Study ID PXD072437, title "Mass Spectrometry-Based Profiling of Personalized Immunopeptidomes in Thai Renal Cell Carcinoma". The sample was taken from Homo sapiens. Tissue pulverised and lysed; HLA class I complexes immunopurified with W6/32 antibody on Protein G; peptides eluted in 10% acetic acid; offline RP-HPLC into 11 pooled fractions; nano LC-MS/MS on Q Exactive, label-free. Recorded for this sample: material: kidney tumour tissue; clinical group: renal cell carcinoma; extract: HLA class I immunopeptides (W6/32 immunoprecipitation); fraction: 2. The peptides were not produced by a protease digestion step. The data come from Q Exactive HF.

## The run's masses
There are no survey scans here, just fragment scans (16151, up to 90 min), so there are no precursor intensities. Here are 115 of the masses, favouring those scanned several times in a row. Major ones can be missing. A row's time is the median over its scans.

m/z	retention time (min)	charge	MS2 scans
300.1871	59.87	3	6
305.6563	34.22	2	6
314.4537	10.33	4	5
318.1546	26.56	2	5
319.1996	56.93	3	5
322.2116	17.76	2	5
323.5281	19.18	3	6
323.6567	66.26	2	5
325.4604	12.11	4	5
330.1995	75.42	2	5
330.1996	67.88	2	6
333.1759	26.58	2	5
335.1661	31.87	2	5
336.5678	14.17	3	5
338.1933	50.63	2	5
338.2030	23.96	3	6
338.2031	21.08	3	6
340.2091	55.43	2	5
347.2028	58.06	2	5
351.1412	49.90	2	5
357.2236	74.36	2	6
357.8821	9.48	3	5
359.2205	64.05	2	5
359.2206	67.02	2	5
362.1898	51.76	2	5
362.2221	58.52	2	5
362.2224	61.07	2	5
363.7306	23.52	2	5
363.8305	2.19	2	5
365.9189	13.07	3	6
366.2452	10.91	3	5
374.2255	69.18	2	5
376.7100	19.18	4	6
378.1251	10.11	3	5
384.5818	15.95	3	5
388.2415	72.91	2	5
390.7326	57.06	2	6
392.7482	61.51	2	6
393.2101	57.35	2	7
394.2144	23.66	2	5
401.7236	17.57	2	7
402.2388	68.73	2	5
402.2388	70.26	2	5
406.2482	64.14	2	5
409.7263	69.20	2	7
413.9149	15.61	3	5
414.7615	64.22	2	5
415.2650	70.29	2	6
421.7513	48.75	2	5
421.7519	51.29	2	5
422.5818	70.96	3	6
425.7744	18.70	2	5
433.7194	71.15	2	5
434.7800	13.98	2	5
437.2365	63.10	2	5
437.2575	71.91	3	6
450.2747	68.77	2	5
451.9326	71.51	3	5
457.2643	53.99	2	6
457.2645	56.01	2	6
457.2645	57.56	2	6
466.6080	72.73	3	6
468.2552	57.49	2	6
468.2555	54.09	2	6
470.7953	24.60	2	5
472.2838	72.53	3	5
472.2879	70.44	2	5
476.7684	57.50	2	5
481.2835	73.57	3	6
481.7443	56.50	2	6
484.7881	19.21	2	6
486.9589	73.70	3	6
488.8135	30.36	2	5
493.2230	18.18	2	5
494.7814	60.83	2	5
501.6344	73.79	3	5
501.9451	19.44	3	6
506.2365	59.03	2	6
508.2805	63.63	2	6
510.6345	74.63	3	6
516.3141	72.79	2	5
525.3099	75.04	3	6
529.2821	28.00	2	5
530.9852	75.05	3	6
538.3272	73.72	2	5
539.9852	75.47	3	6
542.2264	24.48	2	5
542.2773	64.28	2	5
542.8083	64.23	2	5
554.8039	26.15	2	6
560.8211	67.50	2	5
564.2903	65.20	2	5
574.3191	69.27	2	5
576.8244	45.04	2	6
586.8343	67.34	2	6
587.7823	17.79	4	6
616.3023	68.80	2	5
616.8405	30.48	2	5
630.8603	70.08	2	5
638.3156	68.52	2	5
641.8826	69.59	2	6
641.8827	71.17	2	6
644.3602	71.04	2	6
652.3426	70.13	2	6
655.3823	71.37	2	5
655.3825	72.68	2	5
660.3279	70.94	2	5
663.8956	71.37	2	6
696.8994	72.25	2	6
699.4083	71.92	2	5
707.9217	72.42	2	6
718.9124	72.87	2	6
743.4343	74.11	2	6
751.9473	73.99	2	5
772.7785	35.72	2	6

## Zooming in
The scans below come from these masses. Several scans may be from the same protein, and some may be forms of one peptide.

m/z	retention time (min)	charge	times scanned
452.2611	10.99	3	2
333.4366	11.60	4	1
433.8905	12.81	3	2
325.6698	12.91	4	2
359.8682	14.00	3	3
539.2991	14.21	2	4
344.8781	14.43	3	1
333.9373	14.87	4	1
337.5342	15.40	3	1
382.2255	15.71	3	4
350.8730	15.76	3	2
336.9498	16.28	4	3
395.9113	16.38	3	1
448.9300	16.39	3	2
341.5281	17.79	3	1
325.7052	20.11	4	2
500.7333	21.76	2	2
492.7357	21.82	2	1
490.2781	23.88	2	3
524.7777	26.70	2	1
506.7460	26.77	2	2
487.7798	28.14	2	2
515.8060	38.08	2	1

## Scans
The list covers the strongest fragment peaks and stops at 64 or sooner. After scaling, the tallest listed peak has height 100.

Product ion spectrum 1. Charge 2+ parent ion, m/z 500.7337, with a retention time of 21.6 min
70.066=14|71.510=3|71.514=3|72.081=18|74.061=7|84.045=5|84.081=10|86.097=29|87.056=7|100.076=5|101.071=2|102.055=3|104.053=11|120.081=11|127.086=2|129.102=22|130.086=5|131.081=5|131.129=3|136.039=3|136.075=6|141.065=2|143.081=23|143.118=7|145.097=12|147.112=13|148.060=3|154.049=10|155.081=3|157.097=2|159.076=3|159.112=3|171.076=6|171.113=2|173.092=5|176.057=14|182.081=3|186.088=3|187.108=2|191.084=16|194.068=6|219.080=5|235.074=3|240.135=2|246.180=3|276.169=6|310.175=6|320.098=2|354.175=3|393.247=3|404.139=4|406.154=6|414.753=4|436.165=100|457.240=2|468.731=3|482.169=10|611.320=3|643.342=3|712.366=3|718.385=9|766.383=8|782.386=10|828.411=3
Possible sequences:
* SMGNAM(+15.99)FVK | almost certain, 99%
Fragment ions: 129.102 = y1-H2O | 72.081 = imm V | 191.084 = a2 | 147.112 = y1 | 120.081 = imm F | 104.053 = imm M | 84.081 = imm K-NH3 | 782.386 = y7 | 718.385 = y7-CH4SO | 87.056 = imm N | 130.086 = y1-NH3 | 219.080 = b2 | 393.247 = y3 | 468.731 = prec-CH4SO(2+) | 246.180 = y2 | 611.320 = y5

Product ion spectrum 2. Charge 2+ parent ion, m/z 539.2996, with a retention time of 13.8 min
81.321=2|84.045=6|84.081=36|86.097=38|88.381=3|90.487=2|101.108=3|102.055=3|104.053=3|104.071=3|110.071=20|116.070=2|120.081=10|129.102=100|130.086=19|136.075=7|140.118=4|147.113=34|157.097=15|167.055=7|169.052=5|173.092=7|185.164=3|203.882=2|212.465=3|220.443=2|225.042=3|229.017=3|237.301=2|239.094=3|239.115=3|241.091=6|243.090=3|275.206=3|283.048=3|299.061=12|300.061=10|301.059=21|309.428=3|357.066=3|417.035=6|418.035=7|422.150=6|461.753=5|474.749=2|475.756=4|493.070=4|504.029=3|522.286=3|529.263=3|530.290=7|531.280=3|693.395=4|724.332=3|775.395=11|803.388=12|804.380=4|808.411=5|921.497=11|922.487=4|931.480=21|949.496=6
Possible sequences:
* GVLDRMMKK | highly likely, 95%
Fragment ions: 129.102 = a2 | 86.097 = imm L/I | 84.081 = imm K-NH3 | 147.113 = y1 | 931.480 = b8 | 130.086 = y1-NH3 | 157.097 = b2 | 803.388 = b7 | 921.497 = y7 | 775.395 = a7 | 530.290 = prec-H2O(2+) | 808.411 = y6 | 693.395 = y5 | 101.108 = imm K | 275.206 = y2 | 104.053 = imm M

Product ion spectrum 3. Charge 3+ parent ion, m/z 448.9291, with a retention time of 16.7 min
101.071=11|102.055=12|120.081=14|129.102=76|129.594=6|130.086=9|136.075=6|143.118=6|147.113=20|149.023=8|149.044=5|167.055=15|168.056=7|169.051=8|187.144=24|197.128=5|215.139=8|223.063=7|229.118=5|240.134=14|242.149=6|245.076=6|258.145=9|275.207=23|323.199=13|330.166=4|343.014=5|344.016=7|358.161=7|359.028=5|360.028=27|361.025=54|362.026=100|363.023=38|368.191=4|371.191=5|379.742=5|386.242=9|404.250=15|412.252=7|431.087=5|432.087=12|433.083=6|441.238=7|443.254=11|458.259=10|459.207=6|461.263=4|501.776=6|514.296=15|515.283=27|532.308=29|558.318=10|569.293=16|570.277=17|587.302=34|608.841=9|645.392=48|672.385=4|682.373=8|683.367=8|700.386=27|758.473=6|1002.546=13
Possible sequences:
* KTLDEILQEKK | almost certain, 99%
Fragment ions: 129.102 = y1-H2O | 645.392 = y5 | 587.302 = b5 | 532.308 = y4 | 515.283 = y4-NH3 | 700.386 = b6 | 187.144 = int. TL-CO | 275.207 = y2 | 147.113 = y1 | 570.277 = b5-NH3 | 569.293 = b5-H2O | 514.296 = y4-H2O | 404.250 = y3 | 1002.546 = y8 | 323.199 = y5(2+) | 102.055 = imm E | 101.071 = imm Q | 443.254 = prec-NH3(3+) | 558.318 = y9(2+) | 458.259 = b4 | 386.242 = y3-H2O | 258.145 = y4-NH3(2+) | 608.841 = y10(2+) | 130.086 = y1-NH3 | 683.367 = b6-NH3 | 215.139 = int. TL | 682.373 = b6-H2O | 441.238 = b4-NH3 | 358.161 = int. LDE | 758.473 = y6 | 245.076 = int. DE | 459.207 = int. TLDE | 501.776 = y8(2+) | 242.149 = int. LQ | 129.594 = y2-NH3(2+) | 379.742 = y6(2+) | 371.191 = int. LQE | 229.118 = int. LD | 197.128 = int. TL-H2O | 330.166 = int. TLD

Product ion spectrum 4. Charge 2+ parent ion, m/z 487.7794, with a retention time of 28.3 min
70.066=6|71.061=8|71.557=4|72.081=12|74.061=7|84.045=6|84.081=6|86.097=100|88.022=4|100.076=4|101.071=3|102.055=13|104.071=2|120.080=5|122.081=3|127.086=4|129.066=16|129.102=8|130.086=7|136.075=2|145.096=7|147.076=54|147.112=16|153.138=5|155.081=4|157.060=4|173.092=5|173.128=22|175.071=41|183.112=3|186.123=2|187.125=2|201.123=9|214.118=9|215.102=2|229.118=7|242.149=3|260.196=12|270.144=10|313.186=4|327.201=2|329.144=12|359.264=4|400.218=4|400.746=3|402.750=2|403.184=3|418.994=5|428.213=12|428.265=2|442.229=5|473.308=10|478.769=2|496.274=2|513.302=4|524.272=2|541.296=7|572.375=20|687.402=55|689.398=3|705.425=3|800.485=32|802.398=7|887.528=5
Possible sequences:
* SSLDVNVLK | almost certain, 99%
Fragment ions: 86.097 = imm L/I | 687.402 = y6 | 147.076 = a2 | 175.071 = b2 | 800.485 = y7 | 173.128 = int. SL-CO | 572.375 = y5 | 147.112 = y1 | 428.213 = int. DVNV | 260.196 = y2 | 72.081 = imm V | 329.144 = int. DVN | 473.308 = y4 | 270.144 = b3-H2O | 201.123 = int. SL | 214.118 = int. VN | 129.102 = y1-H2O | 130.086 = y1-NH3 | 229.118 = int. LD | 84.081 = imm K-NH3 | 442.229 = int. LDVN | 359.264 = y3 | 313.186 = int. VNV | 157.060 = b2-H2O | 183.112 = int. SL-H2O | 400.746 = y7(2+) | 403.184 = b4 | 215.102 = int. DV | 478.769 = prec-H2O(2+) | 327.201 = int. NVL | 186.123 = int. VN-CO

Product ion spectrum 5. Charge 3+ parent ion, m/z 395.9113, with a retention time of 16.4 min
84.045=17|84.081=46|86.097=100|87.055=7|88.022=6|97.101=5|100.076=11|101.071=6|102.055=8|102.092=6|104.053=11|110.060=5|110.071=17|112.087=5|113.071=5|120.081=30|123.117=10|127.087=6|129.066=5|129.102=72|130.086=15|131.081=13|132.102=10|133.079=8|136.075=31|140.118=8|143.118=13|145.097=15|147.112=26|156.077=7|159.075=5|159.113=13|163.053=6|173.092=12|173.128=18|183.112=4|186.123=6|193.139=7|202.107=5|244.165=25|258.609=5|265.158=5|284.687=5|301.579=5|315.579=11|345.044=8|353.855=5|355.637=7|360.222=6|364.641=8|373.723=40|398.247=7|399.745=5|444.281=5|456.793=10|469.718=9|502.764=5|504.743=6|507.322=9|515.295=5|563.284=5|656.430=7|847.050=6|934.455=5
Possible sequences:
* ATTAGKLVSLPK | almost certain, 99%
Fragment ions: 86.097 = imm L/I | 129.102 = y1-H2O | 84.081 = imm K-NH3 | 147.112 = y1 | 244.165 = y2 | 130.086 = y1-NH3 | 145.097 = a2 | 173.092 = b2 | 456.793 = y9(2+) | 507.322 = y10(2+) | 656.430 = y6 | 444.281 = y4

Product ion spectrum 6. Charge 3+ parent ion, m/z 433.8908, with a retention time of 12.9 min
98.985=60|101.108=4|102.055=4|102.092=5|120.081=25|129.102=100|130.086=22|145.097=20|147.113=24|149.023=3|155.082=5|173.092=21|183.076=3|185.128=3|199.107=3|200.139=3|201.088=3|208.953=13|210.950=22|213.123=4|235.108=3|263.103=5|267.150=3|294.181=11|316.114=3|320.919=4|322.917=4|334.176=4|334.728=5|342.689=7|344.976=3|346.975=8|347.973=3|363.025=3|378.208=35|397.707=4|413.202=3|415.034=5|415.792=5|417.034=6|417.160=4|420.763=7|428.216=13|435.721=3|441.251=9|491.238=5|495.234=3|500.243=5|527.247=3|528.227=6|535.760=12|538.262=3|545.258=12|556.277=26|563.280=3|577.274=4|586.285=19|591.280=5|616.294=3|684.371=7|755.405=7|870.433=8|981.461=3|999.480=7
Possible sequences:
* KTAEDAKDFFK | almost certain, 99%
Fragment ions: 129.102 = y1-H2O | 378.208 = y6(2+) | 556.277 = y4 | 120.081 = imm F | 147.113 = y1 | 130.086 = y1-NH3 | 173.092 = int. TA | 145.097 = int. TA-CO | 586.285 = y10(2+) | 428.216 = prec-NH3(3+) | 545.258 = b5 | 535.760 = y9(2+) | 294.181 = y2 | 441.251 = y3 | 870.433 = y7 | 342.689 = y5(2+) | 999.480 = y8 | 755.405 = y6 | 684.371 = y5 | 528.227 = b5-NH3 | 500.243 = y8(2+) | 491.238 = y8-H2O(2+) | 155.082 = int. TA-H2O | 263.103 = int. DF | 334.176 = y5-NH3(2+) | 101.108 = a1 | 213.123 = b2-NH3 | 577.274 = b10(2+) | 102.055 = imm E | 417.160 = int. TAED | 981.461 = y8-H2O | 235.108 = int. DF-CO | 200.139 = int. AK | 201.088 = int. AE | 316.114 = int. AED | 527.247 = b5-H2O | 616.294 = b6 | 413.202 = b4-NH3 | 495.234 = b9-NH3(2+) | 435.721 = y7(2+) | 538.262 = y4-H2O | 183.076 = int. AE-H2O

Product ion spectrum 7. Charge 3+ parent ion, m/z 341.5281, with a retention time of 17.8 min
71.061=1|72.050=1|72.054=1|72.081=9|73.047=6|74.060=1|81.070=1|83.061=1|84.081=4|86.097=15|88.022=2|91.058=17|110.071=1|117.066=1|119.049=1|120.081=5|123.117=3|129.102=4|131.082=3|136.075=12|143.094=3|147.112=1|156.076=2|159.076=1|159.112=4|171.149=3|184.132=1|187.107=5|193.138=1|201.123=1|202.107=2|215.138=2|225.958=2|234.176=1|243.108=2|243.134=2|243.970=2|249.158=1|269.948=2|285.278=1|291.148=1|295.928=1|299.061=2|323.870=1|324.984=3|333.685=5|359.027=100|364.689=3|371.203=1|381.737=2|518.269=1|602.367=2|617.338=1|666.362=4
Possible sequences:
* ASVVPFM(+15.99)KK | more likely than not, 80%
* anything else | less likely, 20%
Fragment ions: 72.081 = imm V | 333.685 = y5(2+) | 120.081 = imm F | 666.362 = y5 | 84.081 = imm K-NH3 | 129.102 = y1-H2O | 131.082 = a2 | 602.367 = y5-CH4SO | 159.076 = b2 | 74.060 = y1(2+) | 147.112 = y1

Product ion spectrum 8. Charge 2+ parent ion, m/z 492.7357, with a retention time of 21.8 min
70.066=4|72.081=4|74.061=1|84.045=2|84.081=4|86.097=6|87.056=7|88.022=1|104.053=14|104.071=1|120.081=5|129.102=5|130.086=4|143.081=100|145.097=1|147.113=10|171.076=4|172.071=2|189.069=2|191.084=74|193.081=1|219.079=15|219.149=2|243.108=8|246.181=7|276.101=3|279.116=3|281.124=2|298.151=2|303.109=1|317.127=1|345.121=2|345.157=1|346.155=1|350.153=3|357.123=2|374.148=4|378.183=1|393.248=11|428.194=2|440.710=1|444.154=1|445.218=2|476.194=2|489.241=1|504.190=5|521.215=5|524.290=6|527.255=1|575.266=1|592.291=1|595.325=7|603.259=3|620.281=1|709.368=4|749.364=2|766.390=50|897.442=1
Against scan 1, this peptide measures about 16.00 Da lighter. Shared peaks include scan 1's b2, y1, y2 and y3. Moved by the same mass: scan 1's y5 to 595.325, y7 to 766.390.
Possible sequences:
* SMGNAMFVK | almost certain, 99%
Fragment ions: 191.084 = a2 | 766.390 = y7 | 219.079 = b2 | 104.053 = imm M | 393.248 = y3 | 147.113 = y1 | 243.108 = int. GNA | 246.181 = y2 | 87.056 = imm N | 595.325 = y5 | 524.290 = y4 | 120.081 = imm F | 129.102 = y1-H2O | 709.368 = y6 | 84.081 = imm K-NH3 | 374.148 = int. MGNA | 130.086 = y1-NH3 | 72.081 = imm V | 279.116 = int. MF | 276.101 = b3 | 350.153 = int. AMF | 749.364 = y7-NH3 | 172.071 = int. GN | 189.069 = int. MG | 317.127 = int. NAM | 303.109 = int. MGN | 444.154 = b5-NH3 | 378.183 = int. MFV | 440.710 = y8-NH3(2+)

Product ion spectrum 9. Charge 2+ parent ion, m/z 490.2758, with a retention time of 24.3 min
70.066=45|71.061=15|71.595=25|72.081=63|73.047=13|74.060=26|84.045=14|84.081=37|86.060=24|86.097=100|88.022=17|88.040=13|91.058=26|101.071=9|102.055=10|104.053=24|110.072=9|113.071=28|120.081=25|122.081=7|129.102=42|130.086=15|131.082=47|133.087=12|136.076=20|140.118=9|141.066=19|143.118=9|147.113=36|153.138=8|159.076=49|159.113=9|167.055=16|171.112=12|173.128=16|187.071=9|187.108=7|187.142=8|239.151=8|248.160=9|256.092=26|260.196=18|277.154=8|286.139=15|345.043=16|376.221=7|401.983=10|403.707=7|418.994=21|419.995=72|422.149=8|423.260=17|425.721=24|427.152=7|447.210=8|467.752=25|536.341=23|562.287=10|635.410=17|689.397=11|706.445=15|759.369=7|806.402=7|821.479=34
Possible sequences:
* GTDAVIYIK | about even, 50%
* GTDAVIYLK | about even, 50%
The I/L forms fit the peaks equally well.
Fragment ions for the leading candidate: 86.097 = imm L/I | 72.081 = imm V | 159.076 = b2 | 131.082 = a2 | 129.102 = y1-H2O | 84.081 = imm K-NH3 | 147.113 = y1 | 821.479 = y7 | 74.060 = imm T | 256.092 = b3-H2O | 536.341 = y4 | 136.076 = imm Y | 141.066 = b2-H2O | 260.196 = y2 | 423.260 = y3 | 635.410 = y5 | 130.086 = y1-NH3 | 286.139 = int. DAV | 706.445 = y6 | 88.040 = imm D | 376.221 = int. VIY

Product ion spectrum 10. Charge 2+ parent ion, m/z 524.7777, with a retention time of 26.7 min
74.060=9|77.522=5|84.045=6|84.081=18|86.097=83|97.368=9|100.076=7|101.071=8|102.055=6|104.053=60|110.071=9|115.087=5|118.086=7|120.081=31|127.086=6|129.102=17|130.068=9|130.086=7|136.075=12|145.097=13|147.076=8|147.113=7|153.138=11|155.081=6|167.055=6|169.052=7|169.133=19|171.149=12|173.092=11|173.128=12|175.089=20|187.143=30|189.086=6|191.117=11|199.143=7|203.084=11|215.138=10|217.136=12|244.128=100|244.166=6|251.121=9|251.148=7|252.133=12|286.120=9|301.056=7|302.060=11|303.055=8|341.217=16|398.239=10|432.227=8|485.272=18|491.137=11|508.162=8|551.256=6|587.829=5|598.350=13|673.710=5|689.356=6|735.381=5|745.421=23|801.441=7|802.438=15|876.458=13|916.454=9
Possible sequences:
* ATMFISGPPK | almost certain, 99%
Fragment ions: 86.097 = imm L/I | 104.053 = imm M | 120.081 = imm F | 745.421 = y7 | 84.081 = imm K-NH3 | 485.272 = y5 | 129.102 = y1-H2O | 341.217 = y3 | 145.097 = a2 | 876.458 = y8 | 598.350 = y6 | 252.133 = int. GPP | 173.092 = b2 | 398.239 = y4 | 286.120 = b3-H2O | 74.060 = imm T | 130.086 = y1-NH3 | 147.113 = y1 | 244.166 = y2 | 155.081 = b2-H2O

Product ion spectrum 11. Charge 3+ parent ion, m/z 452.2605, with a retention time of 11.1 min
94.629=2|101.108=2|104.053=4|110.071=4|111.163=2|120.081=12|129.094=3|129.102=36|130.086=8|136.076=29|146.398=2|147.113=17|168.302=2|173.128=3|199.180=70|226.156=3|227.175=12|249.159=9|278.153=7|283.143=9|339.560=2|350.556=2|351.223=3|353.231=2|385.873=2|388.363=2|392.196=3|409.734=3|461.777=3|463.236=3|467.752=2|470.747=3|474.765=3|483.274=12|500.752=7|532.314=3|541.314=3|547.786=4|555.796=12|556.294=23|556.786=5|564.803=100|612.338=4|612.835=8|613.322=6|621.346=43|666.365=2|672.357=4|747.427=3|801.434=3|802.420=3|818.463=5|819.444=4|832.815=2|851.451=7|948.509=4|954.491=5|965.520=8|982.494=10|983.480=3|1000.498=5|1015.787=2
Possible sequences:
* IIYFARKANMK | almost certain, 99%
Fragment ions: 564.803 = y9(2+) | 199.180 = a2 | 621.346 = y10(2+) | 129.102 = y1-H2O | 136.076 = imm Y | 556.294 = y9-NH3(2+) | 147.113 = y1 | 227.175 = b2 | 120.081 = imm F | 483.274 = y8(2+) | 130.086 = y1-NH3 | 612.835 = y10-NH3(2+) | 965.520 = y8 | 278.153 = y2 | 818.463 = y7 | 104.053 = imm M | 948.509 = y8-NH3 | 801.434 = y7-NH3 | 747.427 = y6 | 463.236 = y4 | 409.734 = y7(2+) | 474.765 = y8-NH3(2+) | 392.196 = y3 | 101.108 = imm K

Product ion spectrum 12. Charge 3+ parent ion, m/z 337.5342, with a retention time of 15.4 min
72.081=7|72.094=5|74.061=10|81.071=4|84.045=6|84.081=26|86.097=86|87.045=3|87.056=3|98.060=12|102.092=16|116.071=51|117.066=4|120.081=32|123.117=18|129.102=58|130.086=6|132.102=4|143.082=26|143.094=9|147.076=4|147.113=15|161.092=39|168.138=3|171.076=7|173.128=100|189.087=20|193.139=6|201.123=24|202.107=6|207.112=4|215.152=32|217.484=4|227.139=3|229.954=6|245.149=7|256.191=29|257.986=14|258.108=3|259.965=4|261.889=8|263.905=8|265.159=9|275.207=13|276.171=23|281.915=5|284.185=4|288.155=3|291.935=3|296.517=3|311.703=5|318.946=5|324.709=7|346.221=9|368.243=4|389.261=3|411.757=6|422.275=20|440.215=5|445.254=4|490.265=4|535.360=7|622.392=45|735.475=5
Possible sequences:
* STSISIFKK | almost certain, 99%
Fragment ions: 86.097 = imm L/I | 129.102 = y1-H2O | 622.392 = y5 | 161.092 = a2 | 120.081 = imm F | 84.081 = imm K-NH3 | 189.087 = b2 | 422.275 = y3 | 147.113 = y1 | 275.207 = y2 | 74.061 = y1(2+) | 535.360 = y4 | 171.076 = b2-H2O | 130.086 = y1-NH3 | 411.757 = y7(2+) | 311.703 = y5(2+) | 735.475 = y6 | 368.243 = y6(2+) | 288.155 = int. SIS | 258.108 = b3-H2O

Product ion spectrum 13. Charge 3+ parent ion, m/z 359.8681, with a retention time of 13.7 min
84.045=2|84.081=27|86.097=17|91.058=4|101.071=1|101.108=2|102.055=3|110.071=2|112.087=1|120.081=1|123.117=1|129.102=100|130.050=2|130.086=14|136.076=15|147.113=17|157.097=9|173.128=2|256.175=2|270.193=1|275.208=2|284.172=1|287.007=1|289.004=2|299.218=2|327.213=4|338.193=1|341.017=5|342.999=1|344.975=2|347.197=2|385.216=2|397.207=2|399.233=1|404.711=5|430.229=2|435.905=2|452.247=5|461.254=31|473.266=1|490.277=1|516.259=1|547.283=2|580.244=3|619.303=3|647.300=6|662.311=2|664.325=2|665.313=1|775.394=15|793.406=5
Same neutral mass as scan 2, in a different charge state and at about the same time. The peaks in common include that scan's b2, y1 and y2.
Possible sequences:
* GVLDRMMKK | almost certain, 98%
Fragment ions: 129.102 = a2 | 461.254 = y7(2+) | 84.081 = imm K-NH3 | 86.097 = imm L/I | 147.113 = y1 | 130.086 = y1-NH3 | 157.097 = b2 | 452.247 = y7-H2O(2+) | 404.711 = y6(2+) | 347.197 = y5(2+) | 385.216 = int. LDR | 101.108 = imm K | 275.208 = y2 | 547.283 = int. RMMK | 516.259 = int. LDRM | 112.087 = imm R-NH3

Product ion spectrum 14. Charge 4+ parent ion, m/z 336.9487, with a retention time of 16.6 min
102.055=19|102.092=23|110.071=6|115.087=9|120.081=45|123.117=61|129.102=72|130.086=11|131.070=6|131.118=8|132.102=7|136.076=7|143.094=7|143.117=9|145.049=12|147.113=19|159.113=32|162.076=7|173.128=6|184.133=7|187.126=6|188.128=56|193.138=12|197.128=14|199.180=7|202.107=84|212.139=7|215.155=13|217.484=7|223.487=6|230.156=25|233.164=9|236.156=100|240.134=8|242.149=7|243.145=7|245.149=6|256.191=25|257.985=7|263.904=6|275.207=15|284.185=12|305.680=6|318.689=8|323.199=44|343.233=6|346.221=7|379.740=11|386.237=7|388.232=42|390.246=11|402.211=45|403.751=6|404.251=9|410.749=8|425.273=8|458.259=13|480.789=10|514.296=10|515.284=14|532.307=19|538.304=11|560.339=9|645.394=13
Same neutral mass as scan 3, in a different charge state and at about the same time. Recurring here: scan 3's b4, y1, y2, y3, y4, y5, y5(2+) and y6(2+).
Possible sequences:
* KTLDEILQEKK | almost certain, 99%
Fragment ions: 129.102 = y1-H2O | 323.199 = y5(2+) | 532.307 = y4 | 147.113 = y1 | 102.055 = imm E | 275.207 = y2 | 515.284 = y4-NH3 | 645.394 = y5 | 458.259 = b4 | 130.086 = y1-NH3 | 379.740 = y6(2+) | 514.296 = y4-H2O | 404.251 = y3 | 386.237 = y3-H2O | 212.139 = b2-H2O | 343.233 = b3

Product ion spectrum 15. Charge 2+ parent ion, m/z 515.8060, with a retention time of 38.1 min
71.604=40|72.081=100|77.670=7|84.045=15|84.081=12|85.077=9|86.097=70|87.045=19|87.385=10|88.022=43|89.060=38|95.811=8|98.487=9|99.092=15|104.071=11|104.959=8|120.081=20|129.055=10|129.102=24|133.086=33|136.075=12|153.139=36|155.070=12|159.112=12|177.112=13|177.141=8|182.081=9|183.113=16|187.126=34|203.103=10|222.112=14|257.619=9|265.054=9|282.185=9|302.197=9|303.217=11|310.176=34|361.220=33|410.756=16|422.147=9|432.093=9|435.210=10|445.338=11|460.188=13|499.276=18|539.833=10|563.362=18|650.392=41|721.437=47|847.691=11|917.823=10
Possible sequences:
* (-17.03)-QVVASFLRK | highly likely, 95%
Fragment ions: 72.081 = imm V | 86.097 = imm L/I | 721.437 = y6 | 650.392 = y5 | 310.176 = b3 | 361.220 = y6(2+) | 129.102 = y1-H2O | 120.081 = imm F | 563.362 = y4 | 183.113 = a2 | 410.756 = y7(2+) | 84.045 = a1 | 84.081 = imm K-NH3 | 303.217 = y2 | 282.185 = y4(2+)

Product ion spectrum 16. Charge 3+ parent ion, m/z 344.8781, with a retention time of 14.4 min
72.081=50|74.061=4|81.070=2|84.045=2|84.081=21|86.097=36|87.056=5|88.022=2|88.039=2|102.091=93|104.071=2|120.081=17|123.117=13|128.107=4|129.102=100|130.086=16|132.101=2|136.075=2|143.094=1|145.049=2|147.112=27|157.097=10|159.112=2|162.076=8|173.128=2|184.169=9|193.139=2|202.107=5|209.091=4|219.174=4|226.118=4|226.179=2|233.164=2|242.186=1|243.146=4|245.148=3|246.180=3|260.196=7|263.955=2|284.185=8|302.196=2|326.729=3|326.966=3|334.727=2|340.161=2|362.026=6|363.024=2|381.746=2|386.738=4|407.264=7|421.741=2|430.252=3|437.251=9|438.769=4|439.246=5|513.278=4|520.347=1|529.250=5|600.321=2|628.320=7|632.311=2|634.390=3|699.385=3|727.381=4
Possible sequences:
* GVNKNIFLK | almost certain, 99%
Fragment ions: 129.102 = a2 | 72.081 = imm V | 86.097 = imm L/I | 147.112 = y1 | 84.081 = imm K-NH3 | 120.081 = imm F | 130.086 = y1-NH3 | 157.097 = b2 | 260.196 = y2 | 407.264 = y3 | 87.056 = imm N | 243.146 = a3 | 74.061 = y1(2+) | 513.278 = b5 | 438.769 = y7(2+) | 634.390 = y5 | 430.252 = y7-NH3(2+) | 381.746 = y6(2+) | 242.186 = y2-H2O | 520.347 = y4

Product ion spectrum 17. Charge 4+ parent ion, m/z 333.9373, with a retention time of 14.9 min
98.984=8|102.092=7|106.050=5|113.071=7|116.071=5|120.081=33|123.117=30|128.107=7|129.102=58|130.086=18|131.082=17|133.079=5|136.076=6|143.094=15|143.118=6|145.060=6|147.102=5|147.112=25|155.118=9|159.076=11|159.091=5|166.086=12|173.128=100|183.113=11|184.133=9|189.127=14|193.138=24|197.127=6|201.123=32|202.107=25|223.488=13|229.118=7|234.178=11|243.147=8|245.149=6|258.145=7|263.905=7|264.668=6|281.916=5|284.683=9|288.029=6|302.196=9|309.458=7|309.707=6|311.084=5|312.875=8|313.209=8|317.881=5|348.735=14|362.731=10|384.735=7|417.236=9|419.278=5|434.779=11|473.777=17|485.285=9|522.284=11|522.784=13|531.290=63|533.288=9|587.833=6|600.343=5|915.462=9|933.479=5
Possible sequences:
* ASLDISRKWEK | almost certain, 99%
Fragment ions: 531.290 = y8(2+) | 129.102 = y1-H2O | 147.112 = y1 | 130.086 = y1-NH3 | 473.777 = y7(2+) | 131.082 = a2 | 522.784 = y8-H2O(2+) 13C | 159.076 = b2 | 522.284 = y8-H2O(2+) | 417.236 = y6(2+) | 258.145 = y2-H2O | 587.833 = y9(2+) | 159.091 = imm W

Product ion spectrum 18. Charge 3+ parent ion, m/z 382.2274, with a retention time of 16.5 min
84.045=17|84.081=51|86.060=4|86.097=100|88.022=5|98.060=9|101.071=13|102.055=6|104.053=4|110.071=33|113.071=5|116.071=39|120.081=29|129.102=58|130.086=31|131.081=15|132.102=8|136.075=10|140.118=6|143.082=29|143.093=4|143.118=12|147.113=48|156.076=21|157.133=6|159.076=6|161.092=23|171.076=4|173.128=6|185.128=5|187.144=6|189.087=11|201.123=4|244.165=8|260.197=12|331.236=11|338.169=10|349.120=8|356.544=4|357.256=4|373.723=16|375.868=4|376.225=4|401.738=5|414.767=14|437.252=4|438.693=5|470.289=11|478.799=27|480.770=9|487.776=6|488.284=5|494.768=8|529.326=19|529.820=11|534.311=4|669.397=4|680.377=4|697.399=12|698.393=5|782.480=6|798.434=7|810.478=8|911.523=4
Possible sequences:
* STQDRLIALK | almost certain, 99%
Fragment ions: 86.097 = imm L/I | 129.102 = y1-H2O | 84.081 = imm K-NH3 | 147.113 = y1 | 130.086 = y1-NH3 | 478.799 = y8(2+) | 161.092 = a2 | 529.326 = y9(2+) | 84.045 = imm Q-NH3 | 414.767 = y7(2+) | 101.071 = imm Q | 260.197 = y2 | 470.289 = y8-NH3(2+) | 331.236 = y3 | 189.087 = b2 | 376.225 = prec-H2O(3+) | 171.076 = b2-H2O | 357.256 = y6(2+)

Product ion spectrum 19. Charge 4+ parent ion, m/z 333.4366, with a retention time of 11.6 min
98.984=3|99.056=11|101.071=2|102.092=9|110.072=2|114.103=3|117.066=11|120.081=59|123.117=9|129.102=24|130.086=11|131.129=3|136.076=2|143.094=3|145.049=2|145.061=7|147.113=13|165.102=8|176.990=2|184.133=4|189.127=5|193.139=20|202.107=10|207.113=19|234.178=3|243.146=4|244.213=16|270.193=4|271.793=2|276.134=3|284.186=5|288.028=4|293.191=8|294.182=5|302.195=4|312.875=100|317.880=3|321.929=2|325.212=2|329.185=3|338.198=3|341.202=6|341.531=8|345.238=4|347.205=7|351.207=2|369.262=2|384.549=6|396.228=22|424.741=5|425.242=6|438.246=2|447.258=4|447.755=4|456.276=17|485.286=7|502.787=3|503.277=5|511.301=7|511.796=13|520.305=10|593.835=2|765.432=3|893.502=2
Possible sequences:
* GSFQAKRYVFK | almost certain, 99%
Fragment ions: 120.081 = imm F | 129.102 = y1-H2O | 396.228 = y9(3+) | 456.276 = y7(2+) | 511.796 = y8-NH3(2+) | 147.113 = y1 | 117.066 = a2 | 130.086 = y1-NH3 | 520.305 = y8(2+) | 347.205 = y8(3+) | 145.061 = b2 | 425.242 = y10(3+) | 294.182 = y2 | 136.076 = imm Y | 101.071 = imm Q | 593.835 = y9(2+)

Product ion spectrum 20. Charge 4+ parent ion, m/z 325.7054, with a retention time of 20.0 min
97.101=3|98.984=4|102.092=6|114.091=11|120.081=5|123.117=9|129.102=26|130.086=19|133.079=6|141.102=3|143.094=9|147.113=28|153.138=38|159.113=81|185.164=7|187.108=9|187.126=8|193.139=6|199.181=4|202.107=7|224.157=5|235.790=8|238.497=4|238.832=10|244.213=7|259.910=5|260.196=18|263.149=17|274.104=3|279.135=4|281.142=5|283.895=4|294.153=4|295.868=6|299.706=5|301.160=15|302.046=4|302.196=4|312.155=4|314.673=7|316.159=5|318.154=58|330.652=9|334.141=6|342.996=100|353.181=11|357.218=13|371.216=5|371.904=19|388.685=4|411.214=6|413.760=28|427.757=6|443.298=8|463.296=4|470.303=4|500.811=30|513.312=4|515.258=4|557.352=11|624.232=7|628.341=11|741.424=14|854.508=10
Possible sequences:
* SVIDRKDLIIK | almost certain, 98%
Fragment ions: 159.113 = a2 | 500.811 = y8(2+) | 147.113 = y1 | 129.102 = y1-H2O | 130.086 = y1-NH3 | 371.904 = y9(3+) | 260.196 = y2 | 557.352 = y9(2+) | 187.108 = b2 | 443.298 = y7(2+) | 295.868 = y7(3+) | 513.312 = int. IDRK | 515.258 = int. DRKD

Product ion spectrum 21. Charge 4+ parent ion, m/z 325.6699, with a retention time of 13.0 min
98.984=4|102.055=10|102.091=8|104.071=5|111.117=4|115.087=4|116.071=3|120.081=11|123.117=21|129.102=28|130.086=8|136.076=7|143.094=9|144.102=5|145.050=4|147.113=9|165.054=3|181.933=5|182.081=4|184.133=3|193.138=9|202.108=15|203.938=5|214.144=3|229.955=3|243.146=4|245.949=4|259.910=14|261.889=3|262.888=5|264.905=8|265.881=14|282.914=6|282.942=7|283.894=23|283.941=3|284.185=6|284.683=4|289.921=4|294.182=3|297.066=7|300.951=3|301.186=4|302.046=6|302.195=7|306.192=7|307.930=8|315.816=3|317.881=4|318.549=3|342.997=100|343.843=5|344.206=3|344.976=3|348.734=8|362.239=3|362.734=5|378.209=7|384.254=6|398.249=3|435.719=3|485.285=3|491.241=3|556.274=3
The same neutral mass as scan 6, at another charge and at about the same time. The peaks in common include that scan's y1, y2, y4, y6(2+) and y7(2+).
Possible sequences:
* KTAEDAKDFFK | highly likely, 90%
Fragment ions: 129.102 = y1-H2O | 120.081 = imm F | 102.055 = imm E | 147.113 = y1 | 130.086 = y1-NH3 | 378.209 = y6(2+) | 301.186 = b3 | 435.719 = y7(2+) | 294.182 = y2 | 556.274 = y4 | 491.241 = y8-H2O(2+)

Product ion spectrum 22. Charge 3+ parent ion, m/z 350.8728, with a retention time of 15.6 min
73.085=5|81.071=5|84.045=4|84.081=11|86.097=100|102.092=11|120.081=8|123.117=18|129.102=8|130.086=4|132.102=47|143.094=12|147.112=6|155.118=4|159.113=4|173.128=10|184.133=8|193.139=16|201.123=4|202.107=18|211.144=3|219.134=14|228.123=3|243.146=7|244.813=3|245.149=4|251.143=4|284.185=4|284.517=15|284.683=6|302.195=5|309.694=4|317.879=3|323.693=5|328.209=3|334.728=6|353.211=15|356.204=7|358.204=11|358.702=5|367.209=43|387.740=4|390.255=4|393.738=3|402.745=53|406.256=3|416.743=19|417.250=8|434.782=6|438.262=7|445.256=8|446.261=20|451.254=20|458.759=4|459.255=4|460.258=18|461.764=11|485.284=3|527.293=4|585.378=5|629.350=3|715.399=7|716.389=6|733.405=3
Possible sequences:
* RRYVASVSL | highly likely, 95%
Fragment ions: 86.097 = imm L/I | 132.102 = y1 | 367.209 = b6(2+) | 451.254 = b8-H2O(2+) | 416.743 = b7(2+) | 460.258 = b8(2+) | 219.134 = y2 | 358.204 = b6-H2O(2+) | 715.399 = b6-H2O | 716.389 = b6-NH3 | 323.693 = b5(2+) | 201.123 = y2-H2O | 733.405 = b6 | 629.350 = b5-NH3

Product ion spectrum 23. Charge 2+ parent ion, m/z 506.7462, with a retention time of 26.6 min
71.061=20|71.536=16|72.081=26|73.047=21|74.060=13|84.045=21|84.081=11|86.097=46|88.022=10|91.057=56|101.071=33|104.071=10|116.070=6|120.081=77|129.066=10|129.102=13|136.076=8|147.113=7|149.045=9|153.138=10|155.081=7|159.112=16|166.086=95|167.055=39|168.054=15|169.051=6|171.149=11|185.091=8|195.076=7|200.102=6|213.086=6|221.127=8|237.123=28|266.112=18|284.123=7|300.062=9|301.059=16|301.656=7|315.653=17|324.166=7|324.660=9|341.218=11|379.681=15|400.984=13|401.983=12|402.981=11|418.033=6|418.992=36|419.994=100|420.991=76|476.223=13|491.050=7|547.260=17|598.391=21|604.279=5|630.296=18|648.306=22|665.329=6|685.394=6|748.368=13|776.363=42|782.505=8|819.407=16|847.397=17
Possible sequences:
* GRFDATQAF | highly likely, 95%
Fragment ions: 166.086 = y1 | 120.081 = imm F | 776.363 = b7 | 101.071 = imm Q | 237.123 = y2 | 648.306 = b6 | 84.045 = imm Q-NH3 | 630.296 = b6-H2O | 847.397 = b8 | 547.260 = b5 | 315.653 = b6-H2O(2+) | 819.407 = a8 | 379.681 = b7-H2O(2+) | 476.223 = b4 | 74.060 = imm T | 748.368 = a7 | 324.660 = b6(2+)

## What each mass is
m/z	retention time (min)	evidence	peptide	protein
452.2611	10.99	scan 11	IIYFARKANMK	VCAM1
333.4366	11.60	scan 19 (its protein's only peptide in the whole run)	GSFQAKRYVFK	KIF23 (rests on one peptide)
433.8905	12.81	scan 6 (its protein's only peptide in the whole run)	KTAEDAKDFFK	PFDN5 (rests on one peptide)
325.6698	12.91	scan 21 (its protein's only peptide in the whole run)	KTAEDAKDFFK	PFDN5 (rests on one peptide)
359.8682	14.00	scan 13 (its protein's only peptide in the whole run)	GVLDRMMKK	S100A11 (rests on one peptide)
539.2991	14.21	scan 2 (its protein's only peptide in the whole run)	GVLDRMMKK	S100A11 (rests on one peptide)
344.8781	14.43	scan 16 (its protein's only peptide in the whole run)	GVNKNIFLK	BLVRA (rests on one peptide)
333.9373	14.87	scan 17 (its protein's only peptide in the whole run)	ASLDISRKWEK	MRPL22 (rests on one peptide)
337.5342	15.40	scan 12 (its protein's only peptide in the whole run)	STSISIFKK	KREMEN1 (rests on one peptide)
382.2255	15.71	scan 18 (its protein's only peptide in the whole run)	STQDRLIALK	BRD7 (rests on one peptide)
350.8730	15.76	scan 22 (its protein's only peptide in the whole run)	RRYVASVSL	KLHL12 (rests on one peptide)
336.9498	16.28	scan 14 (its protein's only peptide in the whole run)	KTLDEILQEKK	CDK11A (or a close relative) (rests on one peptide)
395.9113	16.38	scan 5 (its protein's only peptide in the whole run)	ATTAGKLVSLPK	SDS (rests on one peptide)
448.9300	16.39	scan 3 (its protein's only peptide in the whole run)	KTLDEILQEKK	CDK11A (or a close relative) (rests on one peptide)
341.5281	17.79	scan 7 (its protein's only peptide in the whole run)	ASVVPFM(+15.99)KK (uncertain)	SLC39A14, if the peptide is right (rests on one peptide)
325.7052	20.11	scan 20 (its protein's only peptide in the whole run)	SVIDRKDLIIK	SIMC1 (rests on one peptide)
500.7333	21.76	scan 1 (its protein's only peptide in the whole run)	SMGNAM(+15.99)FVK	SERPINA3 (rests on one peptide)
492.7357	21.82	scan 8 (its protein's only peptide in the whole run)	SMGNAMFVK	SERPINA3 (rests on one peptide)
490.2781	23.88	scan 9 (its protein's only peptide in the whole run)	GTDAVIYIK (I or L uncertain)	PDK1 (or a close relative) (rests on one peptide)
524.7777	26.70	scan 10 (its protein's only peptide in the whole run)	ATMFISGPPK	GREB1L (rests on one peptide)
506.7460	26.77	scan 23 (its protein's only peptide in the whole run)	GRFDATQAF	NPTX2 (or a close relative) (rests on one peptide)
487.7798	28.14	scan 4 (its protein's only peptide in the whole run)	SSLDVNVLK	GCC1 (rests on one peptide)
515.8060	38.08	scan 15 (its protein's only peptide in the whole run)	(-17.03)-QVVASFLRK	PRELID2 (rests on one peptide)